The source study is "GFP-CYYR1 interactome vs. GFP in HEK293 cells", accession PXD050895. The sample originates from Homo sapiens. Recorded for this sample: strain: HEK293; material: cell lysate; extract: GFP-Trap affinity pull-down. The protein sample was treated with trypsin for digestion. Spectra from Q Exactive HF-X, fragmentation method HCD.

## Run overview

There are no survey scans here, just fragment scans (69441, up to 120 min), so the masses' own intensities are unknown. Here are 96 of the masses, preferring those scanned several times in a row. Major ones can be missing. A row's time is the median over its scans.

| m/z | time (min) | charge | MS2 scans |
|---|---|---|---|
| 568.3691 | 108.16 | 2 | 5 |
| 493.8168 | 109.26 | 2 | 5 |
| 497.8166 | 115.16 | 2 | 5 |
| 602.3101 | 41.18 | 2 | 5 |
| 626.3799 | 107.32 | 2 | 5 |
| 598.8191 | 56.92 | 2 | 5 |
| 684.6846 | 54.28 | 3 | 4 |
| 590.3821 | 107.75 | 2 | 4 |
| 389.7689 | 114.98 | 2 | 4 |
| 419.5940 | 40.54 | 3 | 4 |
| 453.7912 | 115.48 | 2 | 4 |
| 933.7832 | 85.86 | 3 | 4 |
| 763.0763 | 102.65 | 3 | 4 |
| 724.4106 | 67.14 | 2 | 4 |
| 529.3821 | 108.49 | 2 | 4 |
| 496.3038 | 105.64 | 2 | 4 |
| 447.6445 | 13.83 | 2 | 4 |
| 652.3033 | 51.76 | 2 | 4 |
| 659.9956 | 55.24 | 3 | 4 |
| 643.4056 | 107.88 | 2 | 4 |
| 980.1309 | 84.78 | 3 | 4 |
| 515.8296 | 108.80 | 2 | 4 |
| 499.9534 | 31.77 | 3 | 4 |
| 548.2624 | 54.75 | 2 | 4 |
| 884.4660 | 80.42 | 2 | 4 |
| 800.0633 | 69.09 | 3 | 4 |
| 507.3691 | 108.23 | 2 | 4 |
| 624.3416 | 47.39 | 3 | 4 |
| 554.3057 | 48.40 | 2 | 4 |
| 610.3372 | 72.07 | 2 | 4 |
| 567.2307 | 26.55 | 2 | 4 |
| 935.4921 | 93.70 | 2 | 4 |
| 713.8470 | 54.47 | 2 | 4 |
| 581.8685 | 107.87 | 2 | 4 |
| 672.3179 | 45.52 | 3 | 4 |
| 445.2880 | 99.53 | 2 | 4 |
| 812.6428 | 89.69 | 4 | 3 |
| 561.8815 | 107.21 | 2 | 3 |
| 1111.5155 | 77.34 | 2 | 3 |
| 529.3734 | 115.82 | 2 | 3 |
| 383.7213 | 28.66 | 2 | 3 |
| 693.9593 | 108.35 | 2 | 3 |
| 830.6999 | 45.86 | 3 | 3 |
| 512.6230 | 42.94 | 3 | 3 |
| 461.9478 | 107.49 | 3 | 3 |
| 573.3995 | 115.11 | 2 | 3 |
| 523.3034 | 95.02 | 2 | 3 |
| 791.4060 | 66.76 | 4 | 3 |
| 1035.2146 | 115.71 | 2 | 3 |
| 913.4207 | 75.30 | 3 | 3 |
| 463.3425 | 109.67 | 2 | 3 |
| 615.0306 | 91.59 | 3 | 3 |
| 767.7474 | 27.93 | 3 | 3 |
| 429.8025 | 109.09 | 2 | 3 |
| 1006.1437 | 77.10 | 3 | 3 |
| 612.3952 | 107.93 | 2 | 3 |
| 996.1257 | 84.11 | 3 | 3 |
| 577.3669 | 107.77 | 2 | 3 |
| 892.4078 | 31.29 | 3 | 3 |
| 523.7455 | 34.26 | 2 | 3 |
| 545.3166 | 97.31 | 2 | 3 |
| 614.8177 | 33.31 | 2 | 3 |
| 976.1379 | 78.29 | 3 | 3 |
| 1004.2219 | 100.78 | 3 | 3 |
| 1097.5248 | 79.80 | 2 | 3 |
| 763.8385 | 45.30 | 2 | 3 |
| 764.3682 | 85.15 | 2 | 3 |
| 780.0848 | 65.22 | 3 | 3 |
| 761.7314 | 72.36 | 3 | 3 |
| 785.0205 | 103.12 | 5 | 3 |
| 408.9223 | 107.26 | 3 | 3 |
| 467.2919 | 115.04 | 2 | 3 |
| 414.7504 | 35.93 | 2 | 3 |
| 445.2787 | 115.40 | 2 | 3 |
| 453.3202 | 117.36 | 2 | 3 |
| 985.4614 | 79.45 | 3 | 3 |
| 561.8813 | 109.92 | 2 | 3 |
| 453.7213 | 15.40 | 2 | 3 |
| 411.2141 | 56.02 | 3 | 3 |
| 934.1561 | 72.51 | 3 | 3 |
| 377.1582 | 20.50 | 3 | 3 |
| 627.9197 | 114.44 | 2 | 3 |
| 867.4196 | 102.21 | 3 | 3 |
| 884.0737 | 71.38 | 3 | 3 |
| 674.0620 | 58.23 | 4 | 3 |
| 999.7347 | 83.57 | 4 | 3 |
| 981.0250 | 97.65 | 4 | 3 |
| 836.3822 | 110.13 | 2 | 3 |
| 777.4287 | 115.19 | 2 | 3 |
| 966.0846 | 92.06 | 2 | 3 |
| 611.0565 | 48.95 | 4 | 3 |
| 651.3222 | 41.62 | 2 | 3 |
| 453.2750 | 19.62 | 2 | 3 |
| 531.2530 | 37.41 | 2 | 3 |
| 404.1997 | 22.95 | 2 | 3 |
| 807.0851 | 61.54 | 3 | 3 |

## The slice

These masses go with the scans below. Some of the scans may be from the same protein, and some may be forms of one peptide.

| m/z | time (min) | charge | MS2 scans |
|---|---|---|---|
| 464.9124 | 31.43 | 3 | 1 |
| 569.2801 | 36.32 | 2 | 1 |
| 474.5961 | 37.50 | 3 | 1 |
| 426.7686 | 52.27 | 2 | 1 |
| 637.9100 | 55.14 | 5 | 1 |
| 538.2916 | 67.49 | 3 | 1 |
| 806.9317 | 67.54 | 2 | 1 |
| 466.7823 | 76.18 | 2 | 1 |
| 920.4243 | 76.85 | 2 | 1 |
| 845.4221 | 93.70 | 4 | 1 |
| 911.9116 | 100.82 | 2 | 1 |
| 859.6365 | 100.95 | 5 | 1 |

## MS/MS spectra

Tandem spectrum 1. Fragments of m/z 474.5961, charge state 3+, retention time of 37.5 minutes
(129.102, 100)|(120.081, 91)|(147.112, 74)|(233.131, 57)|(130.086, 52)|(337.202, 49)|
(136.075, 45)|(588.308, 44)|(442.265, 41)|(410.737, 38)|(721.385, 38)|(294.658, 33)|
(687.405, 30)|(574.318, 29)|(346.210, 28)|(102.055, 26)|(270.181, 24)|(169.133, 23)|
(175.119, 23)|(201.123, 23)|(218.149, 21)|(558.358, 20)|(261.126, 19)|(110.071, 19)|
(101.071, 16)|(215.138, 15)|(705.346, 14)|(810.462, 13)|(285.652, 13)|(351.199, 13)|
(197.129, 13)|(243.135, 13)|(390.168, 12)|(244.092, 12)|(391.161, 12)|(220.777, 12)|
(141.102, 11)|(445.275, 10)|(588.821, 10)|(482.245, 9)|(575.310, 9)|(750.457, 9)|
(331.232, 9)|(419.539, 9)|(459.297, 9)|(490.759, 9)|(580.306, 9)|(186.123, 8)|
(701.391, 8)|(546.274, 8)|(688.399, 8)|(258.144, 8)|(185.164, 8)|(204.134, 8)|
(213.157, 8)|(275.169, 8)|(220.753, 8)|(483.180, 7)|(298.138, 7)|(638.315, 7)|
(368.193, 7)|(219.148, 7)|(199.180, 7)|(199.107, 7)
Proposed peptide: TRSKDIFDQLAK
How sure: almost certain, 99%
Labelled peaks: 101.071 = immonium Q, 120.081 = immonium F, 129.102 = y1-18, 130.086 = y1-17, 147.112 = y1, 201.123 = y2-17, 218.149 = y2, 285.652 = b5-18^2, 294.658 = b5^2, 331.232 = y3, 351.199 = b6^2, 391.161 = int FDQ, 442.265 = y4-17, 482.245 = b8^2, 546.274 = b9^2, 574.318 = y5, 588.308 = b5, 701.391 = b6, 721.385 = y6
Probable second peptide in the scan: M(+15.99)LELVAQK, 2+, precursor 474.26. Ions: 261.126 = b2, 275.169 = y2, 346.210 = y3, 390.168 = b3, 445.275 = y4, 558.358 = y5, 687.405 = y6

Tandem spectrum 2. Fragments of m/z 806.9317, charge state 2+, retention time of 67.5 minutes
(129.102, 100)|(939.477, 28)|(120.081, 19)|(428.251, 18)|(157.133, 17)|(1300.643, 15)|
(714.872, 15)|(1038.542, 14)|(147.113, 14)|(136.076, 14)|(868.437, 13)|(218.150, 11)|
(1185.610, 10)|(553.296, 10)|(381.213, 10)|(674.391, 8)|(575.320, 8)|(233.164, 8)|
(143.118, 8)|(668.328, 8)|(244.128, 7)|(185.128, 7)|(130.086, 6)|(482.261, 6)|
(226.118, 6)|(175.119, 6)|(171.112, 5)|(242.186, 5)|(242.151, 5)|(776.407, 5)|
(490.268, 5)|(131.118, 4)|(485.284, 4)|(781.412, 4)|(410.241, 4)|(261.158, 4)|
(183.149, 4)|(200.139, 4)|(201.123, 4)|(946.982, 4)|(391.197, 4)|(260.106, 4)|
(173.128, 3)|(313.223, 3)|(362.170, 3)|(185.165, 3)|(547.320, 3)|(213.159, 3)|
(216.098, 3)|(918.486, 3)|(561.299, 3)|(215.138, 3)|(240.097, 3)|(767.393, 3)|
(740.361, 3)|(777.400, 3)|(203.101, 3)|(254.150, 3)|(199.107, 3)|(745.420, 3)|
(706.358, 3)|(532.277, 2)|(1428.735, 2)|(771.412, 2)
Proposed peptide: ALKDFVASIDATYAK
How sure: almost certain, 99%
Labelled peaks: 120.081 = immonium F, 129.102 = y1-18, 130.086 = y1-17, 136.076 = immonium Y, 143.118 = int VA-28, 147.113 = y1, 157.133 = a2, 171.112 = int VA, 185.128 = b2, 200.139 = y2-18, 201.123 = y2-17, 218.150 = y2, 242.186 = int LK, 244.128 = int KD, 313.223 = b3, 362.170 = int DFV, 381.213 = y3, 391.197 = int KDF, 410.241 = b4-18, 428.251 = b4, 482.261 = y4, 490.268 = int KDFV, 547.320 = a5, 553.296 = y5, 575.320 = b5, 668.328 = y6, 674.391 = b6, 706.358 = y13-17^2, 714.872 = y13^2, 745.420 = b7, 771.412 = y14^2, 781.412 = y7, 868.437 = y8, 939.477 = y9, 1038.542 = y10, 1185.610 = y11, 1300.643 = y12, 1428.735 = y13

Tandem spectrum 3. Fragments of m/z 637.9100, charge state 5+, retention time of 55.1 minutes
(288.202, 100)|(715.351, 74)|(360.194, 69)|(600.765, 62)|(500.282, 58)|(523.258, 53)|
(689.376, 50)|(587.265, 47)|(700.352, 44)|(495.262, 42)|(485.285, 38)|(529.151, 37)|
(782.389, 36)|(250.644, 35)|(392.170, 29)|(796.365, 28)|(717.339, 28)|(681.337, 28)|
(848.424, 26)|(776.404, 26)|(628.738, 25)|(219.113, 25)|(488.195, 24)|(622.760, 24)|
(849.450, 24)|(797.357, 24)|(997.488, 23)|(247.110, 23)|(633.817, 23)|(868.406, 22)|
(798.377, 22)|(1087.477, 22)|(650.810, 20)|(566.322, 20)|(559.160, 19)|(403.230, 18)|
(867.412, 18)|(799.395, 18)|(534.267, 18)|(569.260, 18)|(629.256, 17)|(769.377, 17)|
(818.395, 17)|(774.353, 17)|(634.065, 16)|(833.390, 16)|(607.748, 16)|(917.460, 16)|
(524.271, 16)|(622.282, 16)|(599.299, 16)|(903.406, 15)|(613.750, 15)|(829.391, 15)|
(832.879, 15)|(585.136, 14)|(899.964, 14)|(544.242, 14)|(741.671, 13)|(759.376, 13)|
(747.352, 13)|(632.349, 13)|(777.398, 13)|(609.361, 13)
Proposed peptide: TPSSDVLVFDYTKHPAKPDPSGECNPDLR
How sure: highly likely, 90%
Labelled peaks: 250.644 = y4^2, 288.202 = y2, 403.230 = y3, 488.195 = b5, 500.282 = y4, 544.242 = y10^2, 569.260 = b6-18, 587.265 = b6, 599.299 = int PSSDVL, 700.352 = b7, 717.339 = y6, 747.352 = y20^3, 796.365 = y21^3, 798.377 = y15^2, 829.391 = y22^3, 903.406 = y8, 1087.477 = y10

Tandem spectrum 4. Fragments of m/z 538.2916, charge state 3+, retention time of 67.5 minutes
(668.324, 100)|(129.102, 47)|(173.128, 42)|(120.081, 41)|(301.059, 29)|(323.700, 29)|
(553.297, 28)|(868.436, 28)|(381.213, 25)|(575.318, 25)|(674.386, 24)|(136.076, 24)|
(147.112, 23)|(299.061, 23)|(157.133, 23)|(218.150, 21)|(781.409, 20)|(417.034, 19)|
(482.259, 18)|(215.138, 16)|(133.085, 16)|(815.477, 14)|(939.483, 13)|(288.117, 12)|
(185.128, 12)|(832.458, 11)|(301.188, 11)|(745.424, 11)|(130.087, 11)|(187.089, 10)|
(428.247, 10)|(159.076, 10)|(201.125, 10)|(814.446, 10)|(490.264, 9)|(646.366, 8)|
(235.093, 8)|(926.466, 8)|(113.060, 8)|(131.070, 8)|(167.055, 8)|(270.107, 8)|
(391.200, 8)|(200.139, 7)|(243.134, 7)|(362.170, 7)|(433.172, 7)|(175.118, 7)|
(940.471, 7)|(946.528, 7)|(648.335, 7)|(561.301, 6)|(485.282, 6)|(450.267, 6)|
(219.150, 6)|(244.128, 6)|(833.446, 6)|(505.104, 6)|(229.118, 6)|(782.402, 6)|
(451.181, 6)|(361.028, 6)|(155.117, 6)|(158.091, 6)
The same neutral mass as scan 2, in a different charge state and at about the same time. Recurring here: scan 2's y2, y3, y4, y5, y6, y7, y8 and y9.
Proposed peptide: ALKDFVASIDATYAK
How sure: almost certain, 99%
Labelled peaks: 120.081 = immonium F, 129.102 = y1-18, 130.087 = y1-17, 136.076 = immonium Y, 147.112 = y1, 157.133 = a2, 159.076 = int AS, 185.128 = b2, 200.139 = y2-18, 201.125 = y2-17, 218.150 = y2, 229.118 = int ID, 244.128 = int KD, 270.107 = int DAT-18, 288.117 = int DAT, 362.170 = int DFV, 381.213 = y3, 391.200 = int KDF, 428.247 = b4, 451.181 = int DATY, 482.259 = y4, 490.264 = int KDFV, 553.297 = y5, 575.318 = b5, 668.324 = y6, 674.386 = b6, 745.424 = b7, 781.409 = y7, 814.446 = b8-18, 832.458 = b8, 868.436 = y8, 939.483 = y9

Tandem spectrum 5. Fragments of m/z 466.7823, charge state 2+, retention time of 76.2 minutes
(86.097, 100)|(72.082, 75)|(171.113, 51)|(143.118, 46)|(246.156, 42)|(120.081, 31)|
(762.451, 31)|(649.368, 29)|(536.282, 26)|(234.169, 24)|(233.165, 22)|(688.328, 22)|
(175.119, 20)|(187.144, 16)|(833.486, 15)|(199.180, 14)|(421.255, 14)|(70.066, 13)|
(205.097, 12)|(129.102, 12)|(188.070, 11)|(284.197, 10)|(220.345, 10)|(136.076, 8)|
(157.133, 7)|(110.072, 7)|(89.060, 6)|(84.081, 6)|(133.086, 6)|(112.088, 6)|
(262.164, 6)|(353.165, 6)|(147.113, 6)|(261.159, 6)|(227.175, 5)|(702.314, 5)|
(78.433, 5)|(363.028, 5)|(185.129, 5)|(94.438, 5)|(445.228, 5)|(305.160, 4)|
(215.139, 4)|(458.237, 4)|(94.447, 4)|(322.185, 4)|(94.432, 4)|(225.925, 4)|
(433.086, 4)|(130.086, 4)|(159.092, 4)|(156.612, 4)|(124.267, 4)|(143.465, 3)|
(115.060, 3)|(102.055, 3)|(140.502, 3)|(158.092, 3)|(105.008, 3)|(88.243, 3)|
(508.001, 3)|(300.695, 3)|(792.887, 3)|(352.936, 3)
Proposed peptide: VALLDVFR
How sure: almost certain, 98%
Labelled peaks: 72.082 = immonium V, 86.097 = immonium L/I, 112.088 = immonium R-17, 120.081 = immonium F, 143.118 = a2, 157.133 = int AL-28, 158.092 = y1-17, 171.113 = b2, 175.119 = y1, 185.129 = int AL, 199.180 = int LL-28, 227.175 = int LL, 284.197 = b3, 305.160 = y2-17, 322.185 = y2, 421.255 = y3, 536.282 = y4, 649.368 = y5, 762.451 = y6, 833.486 = y7

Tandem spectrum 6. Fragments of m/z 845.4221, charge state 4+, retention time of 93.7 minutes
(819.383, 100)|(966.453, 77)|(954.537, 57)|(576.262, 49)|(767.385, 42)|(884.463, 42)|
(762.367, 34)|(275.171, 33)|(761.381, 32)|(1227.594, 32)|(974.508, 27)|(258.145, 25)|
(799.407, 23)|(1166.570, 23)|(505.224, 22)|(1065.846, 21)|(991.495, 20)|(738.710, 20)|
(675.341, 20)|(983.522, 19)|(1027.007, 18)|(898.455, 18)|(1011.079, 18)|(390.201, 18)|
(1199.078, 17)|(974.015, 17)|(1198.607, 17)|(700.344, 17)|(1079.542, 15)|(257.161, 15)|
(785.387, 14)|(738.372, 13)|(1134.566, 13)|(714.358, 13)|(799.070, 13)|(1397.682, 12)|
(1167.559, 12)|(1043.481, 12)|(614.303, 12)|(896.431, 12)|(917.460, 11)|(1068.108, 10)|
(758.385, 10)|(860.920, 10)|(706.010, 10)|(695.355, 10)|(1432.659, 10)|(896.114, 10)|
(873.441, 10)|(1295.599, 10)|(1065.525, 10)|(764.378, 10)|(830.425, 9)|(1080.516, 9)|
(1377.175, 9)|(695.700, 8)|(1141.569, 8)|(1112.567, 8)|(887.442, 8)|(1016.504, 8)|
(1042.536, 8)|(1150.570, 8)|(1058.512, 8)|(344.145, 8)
Proposed peptide: AIFTGHSAVVEDVAWHLLHESLFGSVADDQK
How sure: almost certain, 99%
Labelled peaks: 257.161 = y2-18, 258.145 = y2-17, 275.171 = y2, 344.145 = int VED, 390.201 = y3, 505.224 = y4, 576.262 = y5, 614.303 = b12^2, 675.341 = y6, 695.355 = b19^3, 714.358 = b7, 738.372 = b20^3, 738.710 = b20^3+i, 762.367 = y7, 764.378 = y14-18^2, 767.385 = b21^3, 785.387 = b8, 819.383 = y8, 860.920 = b16^2, 884.463 = b9, 898.455 = y16^2, 917.460 = b17^2, 966.453 = y9, 974.015 = b18^2, 983.522 = b10, 991.495 = y17^2, 1016.504 = y28^3, 1027.007 = y18^2, 1042.536 = b19^2, 1065.525 = y29^3, 1079.542 = y10, 1112.567 = b11, 1141.569 = b21-18^2, 1150.570 = b21^2, 1166.570 = y11, 1227.594 = b12, 1295.599 = y12, 1397.682 = b14, 1432.659 = y13

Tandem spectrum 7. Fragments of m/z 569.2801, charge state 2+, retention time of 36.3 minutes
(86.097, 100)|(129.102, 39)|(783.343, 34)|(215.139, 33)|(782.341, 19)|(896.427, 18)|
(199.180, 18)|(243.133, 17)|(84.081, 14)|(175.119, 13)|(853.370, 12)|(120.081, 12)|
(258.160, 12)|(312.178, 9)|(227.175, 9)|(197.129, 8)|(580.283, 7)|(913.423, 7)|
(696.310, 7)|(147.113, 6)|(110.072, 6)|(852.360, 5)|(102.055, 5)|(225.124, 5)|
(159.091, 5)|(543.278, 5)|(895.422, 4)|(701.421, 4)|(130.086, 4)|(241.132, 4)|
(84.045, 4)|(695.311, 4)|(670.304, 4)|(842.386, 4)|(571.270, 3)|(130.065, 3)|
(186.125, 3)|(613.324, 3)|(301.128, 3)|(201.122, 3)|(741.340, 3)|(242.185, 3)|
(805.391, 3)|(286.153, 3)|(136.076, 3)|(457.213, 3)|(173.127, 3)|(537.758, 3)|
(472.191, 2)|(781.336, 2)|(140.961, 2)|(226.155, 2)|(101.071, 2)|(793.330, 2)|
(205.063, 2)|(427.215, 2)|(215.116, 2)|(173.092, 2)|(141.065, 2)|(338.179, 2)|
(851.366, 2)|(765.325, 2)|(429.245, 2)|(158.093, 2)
Proposed peptide: ELISDNQYR
How sure: almost certain, 99%
Labelled peaks: 84.045 = immonium E-18, 86.097 = immonium L/I, 101.071 = immonium Q, 102.055 = a1, 136.076 = immonium Y, 158.093 = y1-17, 173.127 = int IS-28, 175.119 = y1, 199.180 = int LI-28, 201.122 = int IS, 215.139 = a2, 225.124 = b2-18, 227.175 = int LI, 243.133 = b2, 338.179 = y2, 580.283 = y4, 695.311 = y5, 782.341 = y6, 783.343 = b7-17, 895.422 = y7

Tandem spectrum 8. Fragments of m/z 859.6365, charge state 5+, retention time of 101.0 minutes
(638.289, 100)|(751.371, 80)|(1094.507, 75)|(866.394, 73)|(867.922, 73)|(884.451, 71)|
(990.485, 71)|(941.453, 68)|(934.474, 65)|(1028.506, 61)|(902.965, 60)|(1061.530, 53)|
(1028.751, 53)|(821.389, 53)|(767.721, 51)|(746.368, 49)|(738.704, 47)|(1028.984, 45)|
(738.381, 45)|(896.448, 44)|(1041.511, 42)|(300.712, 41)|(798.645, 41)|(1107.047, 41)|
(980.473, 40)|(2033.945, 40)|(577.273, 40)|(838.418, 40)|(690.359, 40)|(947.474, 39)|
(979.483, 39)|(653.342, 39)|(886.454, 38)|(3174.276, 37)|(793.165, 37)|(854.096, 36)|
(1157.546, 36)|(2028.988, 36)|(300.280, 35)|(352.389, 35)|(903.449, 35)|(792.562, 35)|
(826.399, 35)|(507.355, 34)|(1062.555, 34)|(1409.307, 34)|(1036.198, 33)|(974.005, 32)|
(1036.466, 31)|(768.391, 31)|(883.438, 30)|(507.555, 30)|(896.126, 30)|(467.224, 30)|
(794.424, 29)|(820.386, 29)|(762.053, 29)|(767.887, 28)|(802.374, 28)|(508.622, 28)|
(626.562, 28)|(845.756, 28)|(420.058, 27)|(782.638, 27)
Relative to scan 6, the neutral mass is about 915.49 Da heavier. The peaks in common include scan 6's b9, b18^2 and b20^3.
Proposed peptide: AIFTGHSAVVEDVAWHLLHESLFGSVADDQKLMIWDTR
How sure: highly likely, 90%
Labelled peaks: 467.224 = int LHES, 577.273 = y4, 653.342 = y10^2, 690.359 = y5, 738.381 = b20^3, 746.368 = y12^2, 821.389 = y6, 854.096 = b23^3, 867.922 = y15^2, 884.451 = b9, 934.474 = y7, 941.453 = y16^2, 974.005 = b18^2, 1041.511 = y18^2, 1061.530 = y27^3, 1062.555 = y8, 1107.047 = b20^2

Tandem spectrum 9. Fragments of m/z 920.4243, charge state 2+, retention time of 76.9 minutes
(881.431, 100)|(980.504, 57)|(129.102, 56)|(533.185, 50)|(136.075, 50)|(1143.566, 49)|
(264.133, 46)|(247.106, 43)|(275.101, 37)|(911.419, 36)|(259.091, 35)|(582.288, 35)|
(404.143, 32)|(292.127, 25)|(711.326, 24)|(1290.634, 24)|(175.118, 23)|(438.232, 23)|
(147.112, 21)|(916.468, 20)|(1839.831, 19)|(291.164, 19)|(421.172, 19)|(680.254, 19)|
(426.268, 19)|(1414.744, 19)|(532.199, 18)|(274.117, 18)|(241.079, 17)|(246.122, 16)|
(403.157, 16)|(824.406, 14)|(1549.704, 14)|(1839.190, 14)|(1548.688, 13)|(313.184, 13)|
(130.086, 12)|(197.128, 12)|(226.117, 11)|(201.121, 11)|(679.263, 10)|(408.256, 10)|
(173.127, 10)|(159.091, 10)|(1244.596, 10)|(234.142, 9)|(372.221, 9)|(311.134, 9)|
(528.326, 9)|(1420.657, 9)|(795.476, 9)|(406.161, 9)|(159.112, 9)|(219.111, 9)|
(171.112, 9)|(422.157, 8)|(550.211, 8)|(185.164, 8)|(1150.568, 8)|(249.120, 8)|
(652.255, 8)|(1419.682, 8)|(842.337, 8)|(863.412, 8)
Proposed peptide: QYEEFYVGLEGSFGSK
How sure: almost certain, 99%
Labelled peaks: 129.102 = y1-18, 130.086 = y1-17, 136.075 = immonium Y, 147.112 = y1, 171.112 = int GL, 234.142 = y2, 241.079 = int EE-18, 259.091 = int EE, 264.133 = a2, 274.117 = b2-18, 275.101 = b2-17, 291.164 = y3, 292.127 = b2, 403.157 = b3-18, 404.143 = b3-17, 406.161 = int EEF, 421.172 = b3, 422.157 = int YEE, 438.232 = y4, 532.199 = b4-18, 533.185 = b4-17, 550.211 = b4, 582.288 = y6, 679.263 = b5-18, 680.254 = b5-17, 711.326 = y7, 824.406 = y8, 842.337 = b6-18, 863.412 = y9-18, 881.431 = y9, 911.419 = prec-18^2, 980.504 = y10, 1143.566 = y11, 1290.634 = y12, 1419.682 = y13, 1839.831 = prec

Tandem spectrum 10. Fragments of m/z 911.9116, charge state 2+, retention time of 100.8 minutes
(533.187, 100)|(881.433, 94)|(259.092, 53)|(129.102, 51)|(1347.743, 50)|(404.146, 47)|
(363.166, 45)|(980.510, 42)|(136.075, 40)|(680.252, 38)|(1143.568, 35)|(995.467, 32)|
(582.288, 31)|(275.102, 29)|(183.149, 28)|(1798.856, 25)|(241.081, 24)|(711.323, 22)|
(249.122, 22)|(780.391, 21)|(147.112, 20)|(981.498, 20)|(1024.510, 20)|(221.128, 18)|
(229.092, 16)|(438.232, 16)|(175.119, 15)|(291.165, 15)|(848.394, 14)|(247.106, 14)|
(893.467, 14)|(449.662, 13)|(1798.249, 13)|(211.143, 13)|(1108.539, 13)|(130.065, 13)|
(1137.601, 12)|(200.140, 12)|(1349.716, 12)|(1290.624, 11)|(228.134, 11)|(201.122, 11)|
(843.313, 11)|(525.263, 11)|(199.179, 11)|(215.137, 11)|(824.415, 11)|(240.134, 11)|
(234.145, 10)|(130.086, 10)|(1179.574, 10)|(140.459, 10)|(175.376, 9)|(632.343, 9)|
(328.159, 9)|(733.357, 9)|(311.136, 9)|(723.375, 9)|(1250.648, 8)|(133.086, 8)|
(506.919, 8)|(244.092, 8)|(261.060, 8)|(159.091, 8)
Relative to scan 9, this peptide measures about 17.03 Da lighter. Shared peaks include that scan's y4, y6, y7, y8, y9, y10, y11 and y12. Moved by the same mass: scan 9's b2 to 275.102, b3 to 404.146, b4 to 533.187.
Proposed peptide: (-17.03)-QYEEFYVGLEGSFGSK
How sure: almost certain, 99%
Labelled peaks: 129.102 = y1-18, 130.086 = y1-17, 136.075 = immonium Y, 147.112 = y1, 234.145 = y2, 241.081 = int EE-18, 247.106 = a2, 259.092 = int EE, 275.102 = b2, 291.165 = y3, 311.136 = int FY, 404.146 = b3, 438.232 = y4, 525.263 = y5, 533.187 = b4, 582.288 = y6, 680.252 = b5, 711.323 = y7, 824.415 = y8, 843.313 = b6, 881.433 = y9, 980.510 = y10, 1143.568 = y11, 1290.624 = y12

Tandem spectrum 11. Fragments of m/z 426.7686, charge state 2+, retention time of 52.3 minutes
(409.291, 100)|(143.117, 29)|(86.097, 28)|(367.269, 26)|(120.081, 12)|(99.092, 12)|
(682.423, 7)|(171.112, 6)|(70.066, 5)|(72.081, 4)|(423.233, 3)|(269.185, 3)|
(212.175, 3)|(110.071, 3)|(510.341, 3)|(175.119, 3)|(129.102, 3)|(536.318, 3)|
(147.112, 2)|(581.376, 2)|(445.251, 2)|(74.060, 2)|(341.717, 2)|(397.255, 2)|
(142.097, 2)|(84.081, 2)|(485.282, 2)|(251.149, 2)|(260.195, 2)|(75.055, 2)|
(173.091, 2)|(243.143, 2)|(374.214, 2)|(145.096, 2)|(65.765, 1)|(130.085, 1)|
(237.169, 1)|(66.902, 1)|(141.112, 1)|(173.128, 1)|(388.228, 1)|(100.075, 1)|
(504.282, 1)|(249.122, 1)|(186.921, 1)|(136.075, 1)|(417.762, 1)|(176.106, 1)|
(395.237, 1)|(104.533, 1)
Proposed peptide: unidentified

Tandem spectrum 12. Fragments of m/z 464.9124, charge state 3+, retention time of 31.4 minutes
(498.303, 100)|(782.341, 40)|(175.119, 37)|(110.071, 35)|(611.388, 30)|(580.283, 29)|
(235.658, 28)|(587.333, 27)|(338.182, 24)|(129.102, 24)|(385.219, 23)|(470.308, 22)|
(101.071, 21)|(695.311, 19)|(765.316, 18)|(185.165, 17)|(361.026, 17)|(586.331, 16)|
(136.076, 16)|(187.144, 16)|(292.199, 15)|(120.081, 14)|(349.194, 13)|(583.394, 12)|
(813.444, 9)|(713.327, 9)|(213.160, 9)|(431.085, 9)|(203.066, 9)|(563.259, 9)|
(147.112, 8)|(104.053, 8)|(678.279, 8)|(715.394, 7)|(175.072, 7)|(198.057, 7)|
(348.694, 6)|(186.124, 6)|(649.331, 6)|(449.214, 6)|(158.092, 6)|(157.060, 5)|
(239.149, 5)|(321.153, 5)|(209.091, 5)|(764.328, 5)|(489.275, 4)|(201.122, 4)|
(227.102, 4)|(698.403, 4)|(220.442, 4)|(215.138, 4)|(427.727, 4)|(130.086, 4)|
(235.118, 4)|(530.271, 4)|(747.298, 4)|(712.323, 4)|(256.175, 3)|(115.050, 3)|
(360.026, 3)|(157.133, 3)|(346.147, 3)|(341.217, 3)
Against scan 7, the neutral mass is about 255.17 Da heavier. The peaks in common include that scan's y1, y2, y4, y5 and y6. Shifted by that mass: scan 7's b2 to 498.303 (b4 here).
Proposed peptide: VRELISDNQYR
How sure: almost certain, 99%
Labelled peaks: 101.071 = immonium Q, 120.081 = b2-17^2, 136.076 = immonium Y, 158.092 = y1-17, 175.072 = int SD-28, 175.119 = y1, 201.122 = int IS, 203.066 = int SD, 239.149 = b2-17, 256.175 = b2, 321.153 = y2-17, 338.182 = y2, 385.219 = b3, 449.214 = y3-17, 470.308 = a4, 498.303 = b4, 563.259 = y4-17, 580.283 = y4, 583.394 = a5, 611.388 = b5, 678.279 = y5-17, 695.311 = y5, 764.328 = y6-18, 765.316 = y6-17, 782.341 = y6, 813.444 = b7

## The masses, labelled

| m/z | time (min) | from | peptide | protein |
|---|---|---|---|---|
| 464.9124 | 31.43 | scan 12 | VRELISDNQYR | MCM3 |
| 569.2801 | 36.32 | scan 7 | ELISDNQYR | MCM3 |
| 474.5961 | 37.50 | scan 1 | TRSKDIFDQLAK | MCM3 |
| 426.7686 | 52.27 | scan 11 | unknown | - |
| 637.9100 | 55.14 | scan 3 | TPSSDVLVFDYTKHPAKPDPSGECNPDLR | RBBP7 |
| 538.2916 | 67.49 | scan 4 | ALKDFVASIDATYAK | MCM3 |
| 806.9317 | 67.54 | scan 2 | ALKDFVASIDATYAK | MCM3 |
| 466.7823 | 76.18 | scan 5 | VALLDVFR | MCM3 |
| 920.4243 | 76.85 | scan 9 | QYEEFYVGLEGSFGSK | MCM3 |
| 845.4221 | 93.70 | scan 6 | AIFTGHSAVVEDVAWHLLHESLFGSVADDQK | RBBP7 |
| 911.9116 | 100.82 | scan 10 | (-17.03)-QYEEFYVGLEGSFGSK | MCM3 |
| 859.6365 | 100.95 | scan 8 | AIFTGHSAVVEDVAWHLLHESLFGSVADDQKLMIWDTR | RBBP7 |

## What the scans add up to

- Scans 1, 2, 4, 5, 7, 9, 10 and 12: 6 peptides of DNA replication licensing factor MCM3 (MCM3, P25205). These scans cover residues 36-46, 79-109, 290-301 and 749-756 of its 808 residues.
- Scans 3, 6 and 8: 3 peptides of Histone-binding protein RBBP7 (RBBP7, Q16576). These scans cover residues 143-171 and 220-257 of its 425 residues.